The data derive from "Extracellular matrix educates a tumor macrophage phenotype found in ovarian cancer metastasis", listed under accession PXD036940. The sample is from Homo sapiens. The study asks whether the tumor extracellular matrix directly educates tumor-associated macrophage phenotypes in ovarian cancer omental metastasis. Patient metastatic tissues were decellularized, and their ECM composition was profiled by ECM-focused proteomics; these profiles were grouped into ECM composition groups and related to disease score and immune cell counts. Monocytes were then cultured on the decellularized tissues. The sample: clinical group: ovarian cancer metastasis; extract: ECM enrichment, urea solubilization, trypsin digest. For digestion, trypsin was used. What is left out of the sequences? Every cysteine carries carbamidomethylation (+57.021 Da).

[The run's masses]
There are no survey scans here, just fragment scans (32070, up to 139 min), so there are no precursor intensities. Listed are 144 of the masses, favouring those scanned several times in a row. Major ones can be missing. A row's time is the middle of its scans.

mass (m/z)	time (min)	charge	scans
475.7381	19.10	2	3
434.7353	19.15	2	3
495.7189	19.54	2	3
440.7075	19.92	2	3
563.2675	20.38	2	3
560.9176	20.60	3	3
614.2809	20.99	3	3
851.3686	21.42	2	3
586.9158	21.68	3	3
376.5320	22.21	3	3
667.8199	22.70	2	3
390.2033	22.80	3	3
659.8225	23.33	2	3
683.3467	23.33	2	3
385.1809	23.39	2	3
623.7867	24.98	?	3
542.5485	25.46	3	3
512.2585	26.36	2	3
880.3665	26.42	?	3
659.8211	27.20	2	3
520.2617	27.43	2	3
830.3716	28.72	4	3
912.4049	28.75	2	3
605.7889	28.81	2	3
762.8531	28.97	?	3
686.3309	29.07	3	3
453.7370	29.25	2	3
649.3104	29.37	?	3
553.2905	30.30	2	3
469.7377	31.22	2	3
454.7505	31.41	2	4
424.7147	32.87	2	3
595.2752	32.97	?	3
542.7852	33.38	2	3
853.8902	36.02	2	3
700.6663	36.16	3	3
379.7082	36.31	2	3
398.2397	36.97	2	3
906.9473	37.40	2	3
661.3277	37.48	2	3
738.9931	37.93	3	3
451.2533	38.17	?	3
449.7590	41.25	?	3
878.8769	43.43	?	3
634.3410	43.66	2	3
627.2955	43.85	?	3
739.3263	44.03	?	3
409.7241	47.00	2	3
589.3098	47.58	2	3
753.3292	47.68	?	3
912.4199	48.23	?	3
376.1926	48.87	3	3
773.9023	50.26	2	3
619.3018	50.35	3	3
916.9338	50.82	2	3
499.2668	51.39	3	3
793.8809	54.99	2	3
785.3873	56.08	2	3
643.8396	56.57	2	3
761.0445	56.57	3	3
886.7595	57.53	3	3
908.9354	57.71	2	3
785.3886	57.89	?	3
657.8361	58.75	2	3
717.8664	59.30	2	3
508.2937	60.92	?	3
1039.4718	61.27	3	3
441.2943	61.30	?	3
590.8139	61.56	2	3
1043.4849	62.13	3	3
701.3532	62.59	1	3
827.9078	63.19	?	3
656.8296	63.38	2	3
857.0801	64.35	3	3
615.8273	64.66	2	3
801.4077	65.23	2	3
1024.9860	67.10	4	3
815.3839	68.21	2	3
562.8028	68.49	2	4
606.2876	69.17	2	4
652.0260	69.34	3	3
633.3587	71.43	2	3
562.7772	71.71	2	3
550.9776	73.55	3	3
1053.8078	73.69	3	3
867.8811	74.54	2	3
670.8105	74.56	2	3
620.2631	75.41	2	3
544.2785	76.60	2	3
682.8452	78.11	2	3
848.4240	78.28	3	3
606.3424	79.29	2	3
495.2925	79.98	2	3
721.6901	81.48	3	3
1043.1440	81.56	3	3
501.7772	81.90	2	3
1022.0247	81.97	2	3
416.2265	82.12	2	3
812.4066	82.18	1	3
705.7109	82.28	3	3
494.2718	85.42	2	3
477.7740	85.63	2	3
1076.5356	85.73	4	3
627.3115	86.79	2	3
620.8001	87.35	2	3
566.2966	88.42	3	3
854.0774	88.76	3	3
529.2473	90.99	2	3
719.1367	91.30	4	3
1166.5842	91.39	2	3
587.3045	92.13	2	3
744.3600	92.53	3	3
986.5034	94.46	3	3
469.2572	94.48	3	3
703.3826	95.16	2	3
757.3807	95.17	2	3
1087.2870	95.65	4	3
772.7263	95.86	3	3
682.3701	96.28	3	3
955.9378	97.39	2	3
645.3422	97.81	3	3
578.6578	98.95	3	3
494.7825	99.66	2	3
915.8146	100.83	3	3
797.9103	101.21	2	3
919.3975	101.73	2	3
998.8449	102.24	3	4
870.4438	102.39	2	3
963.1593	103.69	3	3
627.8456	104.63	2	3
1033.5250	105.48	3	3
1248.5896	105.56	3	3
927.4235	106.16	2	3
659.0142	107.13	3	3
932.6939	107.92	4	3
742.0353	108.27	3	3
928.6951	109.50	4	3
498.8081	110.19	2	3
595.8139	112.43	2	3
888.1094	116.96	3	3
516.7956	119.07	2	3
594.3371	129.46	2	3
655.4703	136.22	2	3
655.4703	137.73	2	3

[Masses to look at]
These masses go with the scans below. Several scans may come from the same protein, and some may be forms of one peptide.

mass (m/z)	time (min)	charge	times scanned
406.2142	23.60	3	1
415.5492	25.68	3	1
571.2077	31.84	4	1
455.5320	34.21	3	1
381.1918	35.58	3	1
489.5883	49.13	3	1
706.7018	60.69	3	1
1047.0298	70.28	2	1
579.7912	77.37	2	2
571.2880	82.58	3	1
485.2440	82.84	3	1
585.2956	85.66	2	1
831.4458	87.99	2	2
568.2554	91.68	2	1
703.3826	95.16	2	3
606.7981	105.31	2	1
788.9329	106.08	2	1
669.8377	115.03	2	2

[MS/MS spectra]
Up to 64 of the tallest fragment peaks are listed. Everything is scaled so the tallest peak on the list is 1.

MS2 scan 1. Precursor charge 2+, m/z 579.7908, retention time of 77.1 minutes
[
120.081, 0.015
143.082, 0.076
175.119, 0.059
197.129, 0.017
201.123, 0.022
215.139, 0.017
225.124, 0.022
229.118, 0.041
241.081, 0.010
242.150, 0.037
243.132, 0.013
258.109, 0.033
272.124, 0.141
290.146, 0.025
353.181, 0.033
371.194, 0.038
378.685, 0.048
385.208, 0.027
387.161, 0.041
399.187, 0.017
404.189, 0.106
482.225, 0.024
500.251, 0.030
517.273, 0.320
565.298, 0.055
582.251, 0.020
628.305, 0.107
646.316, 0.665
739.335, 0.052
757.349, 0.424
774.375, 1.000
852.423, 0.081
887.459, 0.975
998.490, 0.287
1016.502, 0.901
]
Sequences that fit:
1) [Carbamyl]-VELQELNDR	fairly high, 85%
Identified fragments:
b1: 143.082
y1: 175.119
int(EL-CO): 215.139
int(EL-H2O): 225.124
int(LQ): 242.150
int(EL): 243.132
int(QE): 258.109
b2: 272.124
y2: 290.146
int(ELQ-H2O): 353.181
int(ELQ): 371.194
y6-H2O++: 378.685
b3: 385.208
y3-NH3: 387.161
y3: 404.189
y4-NH3: 500.251
y4: 517.273
y5-H2O: 628.305
y5: 646.316
y6-NH3: 757.349
y6: 774.375
y7: 887.459
y8-H2O: 998.490
y8: 1016.502

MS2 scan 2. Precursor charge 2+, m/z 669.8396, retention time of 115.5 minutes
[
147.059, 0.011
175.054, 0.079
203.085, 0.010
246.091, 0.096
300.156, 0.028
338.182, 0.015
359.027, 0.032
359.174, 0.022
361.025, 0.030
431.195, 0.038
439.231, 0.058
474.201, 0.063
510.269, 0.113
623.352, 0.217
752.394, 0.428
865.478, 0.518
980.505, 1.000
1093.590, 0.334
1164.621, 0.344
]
Sequences that fit:
1) [Carbamyl]-MALDIEIATYR	fairly high, 90%
Identified fragments:
a1: 147.059
b1: 175.054
b2: 246.091
int(ALD): 300.156
y2: 338.182
b3: 359.174
y3: 439.231
b4: 474.201
y4: 510.269
y5: 623.352
y6: 752.394
y7: 865.478
y8: 980.505
y9: 1093.590
y10: 1164.621

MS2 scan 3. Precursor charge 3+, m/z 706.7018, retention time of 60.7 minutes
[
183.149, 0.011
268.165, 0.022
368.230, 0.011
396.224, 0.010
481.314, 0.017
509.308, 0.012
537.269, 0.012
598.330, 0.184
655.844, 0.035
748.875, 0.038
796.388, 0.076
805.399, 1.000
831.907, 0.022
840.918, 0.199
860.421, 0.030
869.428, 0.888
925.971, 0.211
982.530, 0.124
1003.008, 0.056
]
Sequences that fit:
1) LGPLGAP[Oxidation]GEDGRP[Oxidation]GPP[Oxidation]GSIGIR	very low, 35%
Identified fragments:
b3: 268.165
a6: 481.314
b6: 509.308
y12++: 598.330
y13++: 655.844
y15++: 748.875
y16-H2O++: 796.388
y16++: 805.399
y17-H2O++: 831.907
y17++: 840.918
y18-H2O++: 860.421
y18++: 869.428
y19++: 925.971
y10: 982.530
y21++: 1003.008

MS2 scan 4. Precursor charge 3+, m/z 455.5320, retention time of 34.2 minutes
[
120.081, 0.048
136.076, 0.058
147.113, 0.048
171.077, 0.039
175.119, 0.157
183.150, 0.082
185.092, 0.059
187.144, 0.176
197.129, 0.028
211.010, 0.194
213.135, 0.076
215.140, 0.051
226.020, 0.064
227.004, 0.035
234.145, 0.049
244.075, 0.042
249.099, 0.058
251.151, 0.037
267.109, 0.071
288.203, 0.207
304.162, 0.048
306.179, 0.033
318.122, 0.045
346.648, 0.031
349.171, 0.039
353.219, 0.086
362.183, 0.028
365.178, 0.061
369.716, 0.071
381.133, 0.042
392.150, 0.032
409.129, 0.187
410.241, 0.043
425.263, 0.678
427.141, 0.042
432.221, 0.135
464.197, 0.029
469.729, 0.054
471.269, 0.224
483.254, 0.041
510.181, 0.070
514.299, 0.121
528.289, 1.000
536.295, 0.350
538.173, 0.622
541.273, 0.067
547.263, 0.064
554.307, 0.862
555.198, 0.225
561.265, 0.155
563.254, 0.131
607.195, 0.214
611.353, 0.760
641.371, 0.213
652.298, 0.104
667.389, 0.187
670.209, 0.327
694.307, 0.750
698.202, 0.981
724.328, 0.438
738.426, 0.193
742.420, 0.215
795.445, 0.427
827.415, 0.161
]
Sequences that fit:
1) [Gln->pyro-Glu]-QCHECIEHIR	high, 99%
Identified fragments:
y1: 175.119
y3++: 213.135
a2: 244.075
y2: 288.203
y8+++: 365.178
a3: 381.133
b3: 409.129
y3: 425.263
int(CHE): 427.141
y7-H2O++: 469.729
y4-H2O: 536.295
b4: 538.173
y8++: 547.263
y4: 554.307
y5: 667.389
a5: 670.209
b5: 698.202
y6: 827.415

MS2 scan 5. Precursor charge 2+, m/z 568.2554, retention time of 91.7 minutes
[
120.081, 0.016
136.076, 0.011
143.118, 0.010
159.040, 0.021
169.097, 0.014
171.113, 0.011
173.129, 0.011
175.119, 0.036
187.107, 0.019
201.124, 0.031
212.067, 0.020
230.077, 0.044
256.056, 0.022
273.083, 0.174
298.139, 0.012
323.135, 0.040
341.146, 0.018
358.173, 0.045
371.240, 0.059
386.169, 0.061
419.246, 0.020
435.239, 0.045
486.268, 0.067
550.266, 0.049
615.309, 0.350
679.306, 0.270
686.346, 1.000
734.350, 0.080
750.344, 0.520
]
Sequences that fit:
1) [Carbamyl]-DNLAEDIM[Oxidation]R	fairly high, 85%
Identified fragments:
b1: 159.040
y1: 175.119
b2-NH3: 256.056
b2: 273.083
a3: 358.173
y3-CH4SO: 371.240
b3: 386.169
y3: 435.239
y4-CH4SO: 486.268
y4: 550.266
y5-CH4SO: 615.309
y5: 679.306
y6-CH4SO: 686.346
y6: 750.344

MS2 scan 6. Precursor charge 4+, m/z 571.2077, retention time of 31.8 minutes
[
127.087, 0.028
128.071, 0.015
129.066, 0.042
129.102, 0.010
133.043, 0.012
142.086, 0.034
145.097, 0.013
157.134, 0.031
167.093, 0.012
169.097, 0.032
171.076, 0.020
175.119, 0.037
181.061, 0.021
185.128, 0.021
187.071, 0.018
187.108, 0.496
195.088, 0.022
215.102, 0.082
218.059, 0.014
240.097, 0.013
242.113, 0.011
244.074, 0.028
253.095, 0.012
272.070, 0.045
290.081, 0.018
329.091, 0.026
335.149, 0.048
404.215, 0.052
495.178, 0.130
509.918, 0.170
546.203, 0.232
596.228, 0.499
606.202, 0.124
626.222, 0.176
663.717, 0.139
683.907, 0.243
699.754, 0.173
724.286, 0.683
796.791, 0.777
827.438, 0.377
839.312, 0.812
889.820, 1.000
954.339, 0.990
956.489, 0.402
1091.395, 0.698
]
Sequences that fit:
1) DVECGEGHFCHDN[Deamidated]QTCCR	fairly high, 90%
2) DVECGEGHFCHDNQ[Deamidated]TCCR	very low, 10%
Positional isomers that this scan does not fully resolve.
Identified fragments (best match):
immonium C(cam): 133.043
int(GH-CO): 167.093
y1: 175.119
int(GE): 187.071
a2: 187.108
int(GH): 195.088
b2: 215.102
int(CG): 218.059
int(HD): 253.095
int(EC-H2O): 272.070
int(EC): 290.081
y2: 335.149
y3: 495.178
y8++: 546.203
y4: 596.228
y9++: 626.222
y10++: 699.754
y5: 724.286
y12++: 796.791
y6: 839.312
y14++: 889.820
y7: 954.339
y8: 1091.395

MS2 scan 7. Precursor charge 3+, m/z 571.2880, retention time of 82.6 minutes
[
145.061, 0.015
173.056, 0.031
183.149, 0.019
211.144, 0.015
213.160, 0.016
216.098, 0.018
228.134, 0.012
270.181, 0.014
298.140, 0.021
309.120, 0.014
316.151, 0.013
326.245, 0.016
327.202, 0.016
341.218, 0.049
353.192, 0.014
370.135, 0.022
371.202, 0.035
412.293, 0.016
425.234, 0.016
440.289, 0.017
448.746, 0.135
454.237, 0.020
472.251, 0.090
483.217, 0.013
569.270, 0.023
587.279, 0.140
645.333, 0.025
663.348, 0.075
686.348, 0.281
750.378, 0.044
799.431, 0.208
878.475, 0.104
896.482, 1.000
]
Sequences that fit:
1) [Carbamyl]-ETNLDSLPLVDTHSK	fairly high, 90%
Identified fragments:
a1: 145.061
b1: 173.056
int(LP-CO): 183.149
int(LP): 211.144
int(LV): 213.160
int(TN): 216.098
int(NL): 228.134
int(LDS-H2O): 298.140
int(LDS): 316.151
y3-H2O: 353.192
b3-H2O: 370.135
y3: 371.202
y8++: 448.746
y4-H2O: 454.237
y4: 472.251
b4-H2O: 483.217
y5-H2O: 569.270
y5: 587.279
int(PLVDTH): 663.348
y6: 686.348
y7: 799.431
y8-H2O: 878.475
y8: 896.482

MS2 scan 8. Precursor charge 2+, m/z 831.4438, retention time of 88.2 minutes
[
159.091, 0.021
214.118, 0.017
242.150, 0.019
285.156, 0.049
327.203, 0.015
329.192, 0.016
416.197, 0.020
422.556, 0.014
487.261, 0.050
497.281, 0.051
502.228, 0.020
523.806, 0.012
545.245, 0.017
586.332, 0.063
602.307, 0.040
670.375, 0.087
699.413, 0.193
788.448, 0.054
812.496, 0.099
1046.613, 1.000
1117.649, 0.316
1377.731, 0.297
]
Sequences that fit:
1) [Carbamyl]-LQMEAPHIIVGTPGR	fairly high, 85%
Identified fragments:
b2: 285.156
y3: 329.192
b3: 416.197
y5: 487.261
y10++: 523.806
b4: 545.245
y6: 586.332
y7: 699.413
y8: 812.496
y10: 1046.613
y11: 1117.649
y13: 1377.731

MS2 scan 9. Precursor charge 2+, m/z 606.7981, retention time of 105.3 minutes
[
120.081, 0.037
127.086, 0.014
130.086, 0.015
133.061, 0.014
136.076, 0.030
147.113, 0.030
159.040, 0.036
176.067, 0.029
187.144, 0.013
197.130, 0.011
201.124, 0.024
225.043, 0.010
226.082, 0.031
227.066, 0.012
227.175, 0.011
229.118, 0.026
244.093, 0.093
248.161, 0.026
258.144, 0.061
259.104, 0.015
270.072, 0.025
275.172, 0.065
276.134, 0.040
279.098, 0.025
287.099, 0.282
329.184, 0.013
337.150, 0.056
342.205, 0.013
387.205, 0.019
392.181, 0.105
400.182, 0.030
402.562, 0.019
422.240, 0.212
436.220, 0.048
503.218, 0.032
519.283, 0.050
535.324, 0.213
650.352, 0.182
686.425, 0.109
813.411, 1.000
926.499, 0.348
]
Sequences that fit:
1) [Carbamyl]-DQIYDIFQK	fairly high, 85%
Identified fragments:
immonium F: 120.081
y1-NH3: 130.086
immonium Y: 136.076
y1: 147.113
b1: 159.040
int(DI-CO): 201.124
int(DI): 229.118
y2-NH3: 258.144
a2: 259.104
b2-NH3: 270.072
y2: 275.172
int(FQ): 276.134
int(YD): 279.098
b2: 287.099
int(IYD): 392.181
b3: 400.182
y3: 422.240
y4: 535.324
y5: 650.352
y6: 813.411
y7: 926.499

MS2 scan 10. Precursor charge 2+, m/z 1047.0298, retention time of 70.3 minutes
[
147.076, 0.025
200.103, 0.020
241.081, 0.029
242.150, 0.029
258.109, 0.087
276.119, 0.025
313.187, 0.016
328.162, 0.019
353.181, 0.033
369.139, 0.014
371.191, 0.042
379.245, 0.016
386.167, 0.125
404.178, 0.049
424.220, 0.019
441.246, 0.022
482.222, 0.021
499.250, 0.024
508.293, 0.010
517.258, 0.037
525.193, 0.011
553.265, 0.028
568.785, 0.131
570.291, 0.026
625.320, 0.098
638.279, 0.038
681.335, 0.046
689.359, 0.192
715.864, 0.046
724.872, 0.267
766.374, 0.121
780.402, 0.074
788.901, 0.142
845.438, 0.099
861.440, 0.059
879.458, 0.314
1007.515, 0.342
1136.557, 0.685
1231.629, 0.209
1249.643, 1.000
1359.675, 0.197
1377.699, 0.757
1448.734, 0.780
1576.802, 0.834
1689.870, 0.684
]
Sequences that fit:
1) KLHEEEIQELQAQIQEQ	high, 99%
Identified fragments:
y1: 147.076
int(QA): 200.103
int(IQ): 242.150
y2-H2O: 258.109
y2: 276.119
int(LQA): 313.187
int(QAQ): 328.162
int(EIQ-H2O): 353.181
int(EIQ): 371.191
b3: 379.245
y3-H2O: 386.167
y3: 404.178
int(LQAQ): 441.246
y4-H2O: 499.250
b4: 508.293
y4: 517.258
int(HEEE): 525.193
b9++: 568.785
b10++: 625.320
b11++: 689.359
b12-H2O++: 715.864
b12++: 724.872
b6: 766.374
b13++: 788.901
b14++: 845.438
b7-H2O: 861.440
b7: 879.458
b8: 1007.515
b9: 1136.557
b10-H2O: 1231.629
b10: 1249.643
b11-H2O: 1359.675
b11: 1377.699
b12: 1448.734
b13: 1576.802
b14: 1689.870

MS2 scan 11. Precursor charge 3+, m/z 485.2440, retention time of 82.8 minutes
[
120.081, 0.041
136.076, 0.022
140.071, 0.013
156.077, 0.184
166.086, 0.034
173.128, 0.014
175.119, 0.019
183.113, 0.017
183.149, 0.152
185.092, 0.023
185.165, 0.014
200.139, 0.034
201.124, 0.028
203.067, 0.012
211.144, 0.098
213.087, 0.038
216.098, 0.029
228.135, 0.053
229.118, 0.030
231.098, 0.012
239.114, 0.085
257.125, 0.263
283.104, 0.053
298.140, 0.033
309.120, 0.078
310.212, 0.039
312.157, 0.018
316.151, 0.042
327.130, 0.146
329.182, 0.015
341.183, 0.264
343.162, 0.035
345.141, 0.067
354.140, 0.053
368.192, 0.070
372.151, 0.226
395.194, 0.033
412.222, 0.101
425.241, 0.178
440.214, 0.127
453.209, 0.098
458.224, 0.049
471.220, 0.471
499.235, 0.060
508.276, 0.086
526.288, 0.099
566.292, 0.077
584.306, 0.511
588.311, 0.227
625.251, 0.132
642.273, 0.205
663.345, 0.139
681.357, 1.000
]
Sequences that fit:
1) ETNLDSLPLVDTH	high, 99%
Identified fragments:
y1: 156.077
int(SL-CO): 173.128
int(SL-H2O): 183.113
int(LP-CO): 183.149
int(NL-CO): 200.139
int(SL): 201.124
int(DS): 203.067
int(LP): 211.144
b2-H2O: 213.087
int(TN): 216.098
int(NL): 228.135
int(LD): 229.118
b2: 231.098
y2-H2O: 239.114
y2: 257.125
int(LDS-H2O): 298.140
int(PLV): 310.212
int(LDS): 316.151
b3-H2O: 327.130
int(TNL): 329.182
y6++: 341.183
int(NLD): 343.162
b3: 345.141
y3-H2O: 354.140
y3: 372.151
int(PLVD): 425.241
b4-H2O: 440.214
y4-H2O: 453.209
b4: 458.224
y4: 471.220
int(PLVDT): 526.288
y5-H2O: 566.292
y5: 584.306
b6-H2O: 642.273
y6-H2O: 663.345
y6: 681.357

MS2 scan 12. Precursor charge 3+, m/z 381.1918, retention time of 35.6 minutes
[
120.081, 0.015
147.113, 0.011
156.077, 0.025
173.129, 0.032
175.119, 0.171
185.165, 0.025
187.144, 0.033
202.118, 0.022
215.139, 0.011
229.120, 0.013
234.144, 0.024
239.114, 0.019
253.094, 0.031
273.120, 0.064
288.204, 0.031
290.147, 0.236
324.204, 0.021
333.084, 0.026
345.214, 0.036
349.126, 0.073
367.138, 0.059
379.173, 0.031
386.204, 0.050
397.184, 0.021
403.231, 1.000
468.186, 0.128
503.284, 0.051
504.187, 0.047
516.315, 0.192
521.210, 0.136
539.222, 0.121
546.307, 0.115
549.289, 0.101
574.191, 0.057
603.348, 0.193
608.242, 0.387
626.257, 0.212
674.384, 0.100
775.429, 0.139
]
Sequences that fit:
1) N[Deamidated]NHTASILDR	fairly high, 90%
2) NN[Deamidated]HTASILDR	very low, 10%
Positional isomers that this scan does not fully resolve.
Identified fragments (best match):
y1: 175.119
y3++: 202.118
int(LD): 229.120
int(HT): 239.114
y2-NH3: 273.120
y2: 290.147
b3-H2O: 349.126
b3: 367.138
y3-NH3: 386.204
int(HTAS): 397.184
y3: 403.231
b4: 468.186
y4: 516.315
b5-H2O: 521.210
b5: 539.222
y5: 603.348
b6-H2O: 608.242
b6: 626.257
y6: 674.384
y7: 775.429

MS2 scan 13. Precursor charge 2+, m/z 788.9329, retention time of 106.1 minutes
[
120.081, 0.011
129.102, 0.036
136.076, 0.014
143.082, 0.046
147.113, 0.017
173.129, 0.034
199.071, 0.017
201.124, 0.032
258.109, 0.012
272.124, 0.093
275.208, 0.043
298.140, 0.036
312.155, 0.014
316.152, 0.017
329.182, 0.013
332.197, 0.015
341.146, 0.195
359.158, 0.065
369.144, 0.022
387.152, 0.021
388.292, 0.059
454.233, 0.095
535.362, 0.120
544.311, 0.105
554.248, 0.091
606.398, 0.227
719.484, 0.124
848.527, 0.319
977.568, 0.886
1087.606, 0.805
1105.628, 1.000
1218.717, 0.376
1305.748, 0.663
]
Sequences that fit:
1) [Carbamyl]-VESLQEEIAFLKK	fairly high, 85%
Identified fragments:
immonium F: 120.081
y1-H2O: 129.102
b1: 143.082
y1: 147.113
int(SL-CO): 173.129
int(SL): 201.124
int(QE): 258.109
b2: 272.124
y2: 275.208
int(SLQ): 329.182
int(IAF): 332.197
b3-H2O: 341.146
b3: 359.158
int(QEE-H2O): 369.144
int(QEE): 387.152
y3: 388.292
b4-H2O: 454.233
y4: 535.362
y9-H2O++: 544.311
y5: 606.398
y6: 719.484
y7: 848.527
y8: 977.568
y9-H2O: 1087.606
y9: 1105.628
y10: 1218.717
y11: 1305.748

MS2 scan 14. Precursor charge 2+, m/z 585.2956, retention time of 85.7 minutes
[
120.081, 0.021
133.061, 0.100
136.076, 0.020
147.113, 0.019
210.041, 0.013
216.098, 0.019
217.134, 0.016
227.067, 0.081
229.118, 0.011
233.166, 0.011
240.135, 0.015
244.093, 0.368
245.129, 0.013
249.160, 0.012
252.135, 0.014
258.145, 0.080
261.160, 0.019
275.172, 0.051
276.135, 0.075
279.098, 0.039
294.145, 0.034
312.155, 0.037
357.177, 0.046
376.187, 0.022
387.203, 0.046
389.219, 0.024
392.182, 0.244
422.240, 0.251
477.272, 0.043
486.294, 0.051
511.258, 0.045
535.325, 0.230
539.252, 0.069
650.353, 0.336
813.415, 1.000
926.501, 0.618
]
Against scan 9, this peptide measures about 43.00 Da lighter. The peaks in common include scan 9's y1, y2, y3, y4, y5, y6 and y7. Moved by the same mass: that scan's b2 to 244.093, b3 to 357.177.
Sequences that fit:
1) DQIYDIFQK	high, 99%
Identified fragments:
immonium F: 120.081
immonium Y: 136.076
y1: 147.113
a2: 216.098
b2-NH3: 227.067
int(DI): 229.118
int(IF-CO): 233.166
b2: 244.093
y2-NH3: 258.145
int(IF): 261.160
y2: 275.172
int(FQ): 276.135
int(YD): 279.098
b3: 357.177
int(DIF): 376.187
int(IFQ): 389.219
int(IYD): 392.182
y3: 422.240
y4: 535.325
int(YDIF): 539.252
y5: 650.353
y6: 813.415
y7: 926.501

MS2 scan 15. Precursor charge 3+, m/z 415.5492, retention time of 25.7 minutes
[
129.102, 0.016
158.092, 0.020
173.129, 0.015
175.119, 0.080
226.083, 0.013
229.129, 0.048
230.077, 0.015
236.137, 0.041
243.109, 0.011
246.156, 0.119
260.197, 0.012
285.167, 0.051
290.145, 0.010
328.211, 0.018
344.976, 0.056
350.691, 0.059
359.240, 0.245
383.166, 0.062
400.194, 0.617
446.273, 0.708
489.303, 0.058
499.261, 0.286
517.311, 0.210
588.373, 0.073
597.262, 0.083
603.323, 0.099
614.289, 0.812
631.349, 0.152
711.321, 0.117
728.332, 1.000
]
Sequences that fit:
1) RQDVDNASLAR	high, 99%
Identified fragments:
y1-NH3: 158.092
y1: 175.119
y2-NH3: 229.129
int(DN): 230.077
y2: 246.156
b2: 285.167
y3: 359.240
b3-NH3: 383.166
b3: 400.194
y4: 446.273
b4: 499.261
y5: 517.311
b5-NH3: 597.262
b5: 614.289
y6: 631.349
b6: 728.332

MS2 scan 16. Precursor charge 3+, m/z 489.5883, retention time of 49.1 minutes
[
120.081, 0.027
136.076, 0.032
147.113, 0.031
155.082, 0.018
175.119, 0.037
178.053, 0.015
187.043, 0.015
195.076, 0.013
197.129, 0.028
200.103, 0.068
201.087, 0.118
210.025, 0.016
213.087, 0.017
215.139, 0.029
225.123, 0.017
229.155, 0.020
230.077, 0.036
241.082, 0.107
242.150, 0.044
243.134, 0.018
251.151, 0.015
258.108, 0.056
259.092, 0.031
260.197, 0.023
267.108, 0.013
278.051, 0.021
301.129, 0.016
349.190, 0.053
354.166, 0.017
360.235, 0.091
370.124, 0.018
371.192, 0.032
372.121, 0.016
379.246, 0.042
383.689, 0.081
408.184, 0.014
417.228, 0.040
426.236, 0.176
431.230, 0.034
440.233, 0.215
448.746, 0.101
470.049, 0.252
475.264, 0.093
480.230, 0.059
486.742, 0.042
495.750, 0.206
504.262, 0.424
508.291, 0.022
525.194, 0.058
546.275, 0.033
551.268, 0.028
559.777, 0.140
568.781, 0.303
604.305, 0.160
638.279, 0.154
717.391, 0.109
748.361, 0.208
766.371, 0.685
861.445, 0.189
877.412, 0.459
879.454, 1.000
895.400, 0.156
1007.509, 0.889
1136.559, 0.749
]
Compared with scan 10, this peptide measures about 626.30 Da lighter. The peaks in common include that scan's b3, b4, b6, b7, b8, b9 and b9++.
Sequences that fit:
1) KLHEEEIQELQA	high, 98%
Identified fragments:
y2-H2O: 200.103
y2-NH3: 201.087
int(EI-CO): 215.139
int(EI-H2O): 225.123
int(EE-H2O): 241.082
int(IQ): 242.150
int(EI): 243.134
int(LH): 251.151
int(QE): 258.108
int(EE): 259.092
int(HE): 267.108
int(EIQ): 371.192
b3: 379.246
b6++: 383.689
b7-H2O++: 431.230
b7++: 440.233
b8-NH3++: 495.750
b8++: 504.262
b4: 508.291
int(HEEE): 525.194
b9-H2O++: 559.777
b9++: 568.781
b6-H2O: 748.361
b6: 766.371
b7-H2O: 861.445
b7: 879.454
b8: 1007.509
b9: 1136.559

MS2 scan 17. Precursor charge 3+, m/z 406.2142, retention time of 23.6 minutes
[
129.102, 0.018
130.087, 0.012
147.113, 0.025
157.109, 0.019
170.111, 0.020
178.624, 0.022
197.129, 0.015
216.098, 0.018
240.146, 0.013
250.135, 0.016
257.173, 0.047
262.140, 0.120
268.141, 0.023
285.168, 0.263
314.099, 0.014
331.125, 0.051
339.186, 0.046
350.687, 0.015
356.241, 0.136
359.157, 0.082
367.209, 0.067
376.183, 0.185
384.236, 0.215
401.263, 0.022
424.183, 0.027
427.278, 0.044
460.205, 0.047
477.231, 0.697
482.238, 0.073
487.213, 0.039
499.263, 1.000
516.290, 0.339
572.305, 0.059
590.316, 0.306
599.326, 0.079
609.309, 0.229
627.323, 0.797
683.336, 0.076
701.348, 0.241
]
Sequences that fit:
1) RQVDQLTNDK	high, 99%
Identified fragments:
y1-H2O: 129.102
y1-NH3: 130.087
y1: 147.113
int(TN): 216.098
b4++: 250.135
a2: 257.173
y2: 262.140
b2-NH3: 268.141
b2: 285.168
int(TND): 331.125
y6-H2O++: 350.687
a3: 356.241
y3-NH3: 359.157
b3-NH3: 367.209
y3: 376.183
b3: 384.236
y4-NH3: 460.205
y4: 477.231
b4-NH3: 482.238
b4: 499.263
y5-H2O: 572.305
y5: 590.316
a5: 599.326
b5-H2O: 609.309
b5: 627.323
y6-NH3: 701.348

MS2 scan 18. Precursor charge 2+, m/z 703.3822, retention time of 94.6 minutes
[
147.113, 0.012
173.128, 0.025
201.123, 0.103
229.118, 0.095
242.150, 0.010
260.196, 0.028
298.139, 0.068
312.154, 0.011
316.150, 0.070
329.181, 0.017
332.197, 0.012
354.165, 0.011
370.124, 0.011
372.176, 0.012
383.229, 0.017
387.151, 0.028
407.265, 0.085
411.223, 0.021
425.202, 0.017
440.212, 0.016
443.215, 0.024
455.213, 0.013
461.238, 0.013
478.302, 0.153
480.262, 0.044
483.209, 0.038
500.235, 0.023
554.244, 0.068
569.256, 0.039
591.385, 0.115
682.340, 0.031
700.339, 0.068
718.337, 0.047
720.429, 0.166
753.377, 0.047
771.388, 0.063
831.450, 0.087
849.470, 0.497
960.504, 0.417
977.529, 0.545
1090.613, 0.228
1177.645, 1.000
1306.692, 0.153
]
Sequences that fit:
1) VESLQEEIAFLK	high, 99%
Identified fragments:
y1: 147.113
a2: 201.123
b2: 229.118
int(LQ): 242.150
y2: 260.196
b3-H2O: 298.139
b3: 316.150
int(SLQ): 329.181
int(IAF): 332.197
int(EEI-H2O): 354.165
int(EEI): 372.176
int(QEE): 387.151
y3: 407.265
b4-H2O: 411.223
int(EEIA): 443.215
int(EIAF): 461.238
y4: 478.302
y8-H2O++: 480.262
int(LQEE): 500.235
y5: 591.385
y6: 720.429
y7: 849.470
y8-NH3: 960.504
y8: 977.529
y9: 1090.613
y10: 1177.645
y11: 1306.692

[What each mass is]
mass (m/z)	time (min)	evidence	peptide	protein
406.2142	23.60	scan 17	RQVDQLTNDK	VIM
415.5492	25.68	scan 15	RQDVDNASLAR	VIM
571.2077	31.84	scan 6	DVECGEGHFCHDN[Deamidated]QTCCR (site uncertain)	GRN
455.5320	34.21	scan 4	[Gln->pyro-Glu]-QCHECIEHIR	CPVL
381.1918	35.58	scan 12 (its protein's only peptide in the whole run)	N[Deamidated]NHTASILDR (site uncertain)	CD63 (rests on one peptide)
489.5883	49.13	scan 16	KLHEEEIQELQA	VIM
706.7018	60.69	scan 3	LGPLGAP[Oxidation]GEDGRP[Oxidation]GPP[Oxidation]GSIGIR (only a guess)	COL5A2, if the peptide is right
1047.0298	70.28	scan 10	KLHEEEIQELQAQIQEQ	VIM
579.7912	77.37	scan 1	[Carbamyl]-VELQELNDR	VIM (or a close relative)
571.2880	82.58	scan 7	[Carbamyl]-ETNLDSLPLVDTHSK	VIM
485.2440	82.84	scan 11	ETNLDSLPLVDTH	VIM
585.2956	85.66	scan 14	DQIYDIFQK	EIF4A1
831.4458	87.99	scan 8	[Carbamyl]-LQMEAPHIIVGTPGR	EIF4A1
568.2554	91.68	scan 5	[Carbamyl]-DNLAEDIM[Oxidation]R	VIM
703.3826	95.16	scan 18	VESLQEEIAFLK	VIM
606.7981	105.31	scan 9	[Carbamyl]-DQIYDIFQK	EIF4A1
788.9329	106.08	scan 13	[Carbamyl]-VESLQEEIAFLKK	VIM
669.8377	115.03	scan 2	[Carbamyl]-MALDIEIATYR	VIM (or a close relative)

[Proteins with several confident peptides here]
- Scans 1, 2, 5, 7, 10, 11, 13, 15, 16, 17 and 18: 11 peptides of Vimentin (VIM, P08670). These scans cover residues 105-113, 159-168, 176-184, 207-217, 224-252, 391-401 and 425-439 of its 466 residues. 2 of the peptides could also come from a close relative.
- Scans 8, 9 and 14: 2 peptides of Eukaryotic initiation factor 4A-I (EIF4A1, P60842). These scans cover residues 147-161 and 194-202 of its 406 residues.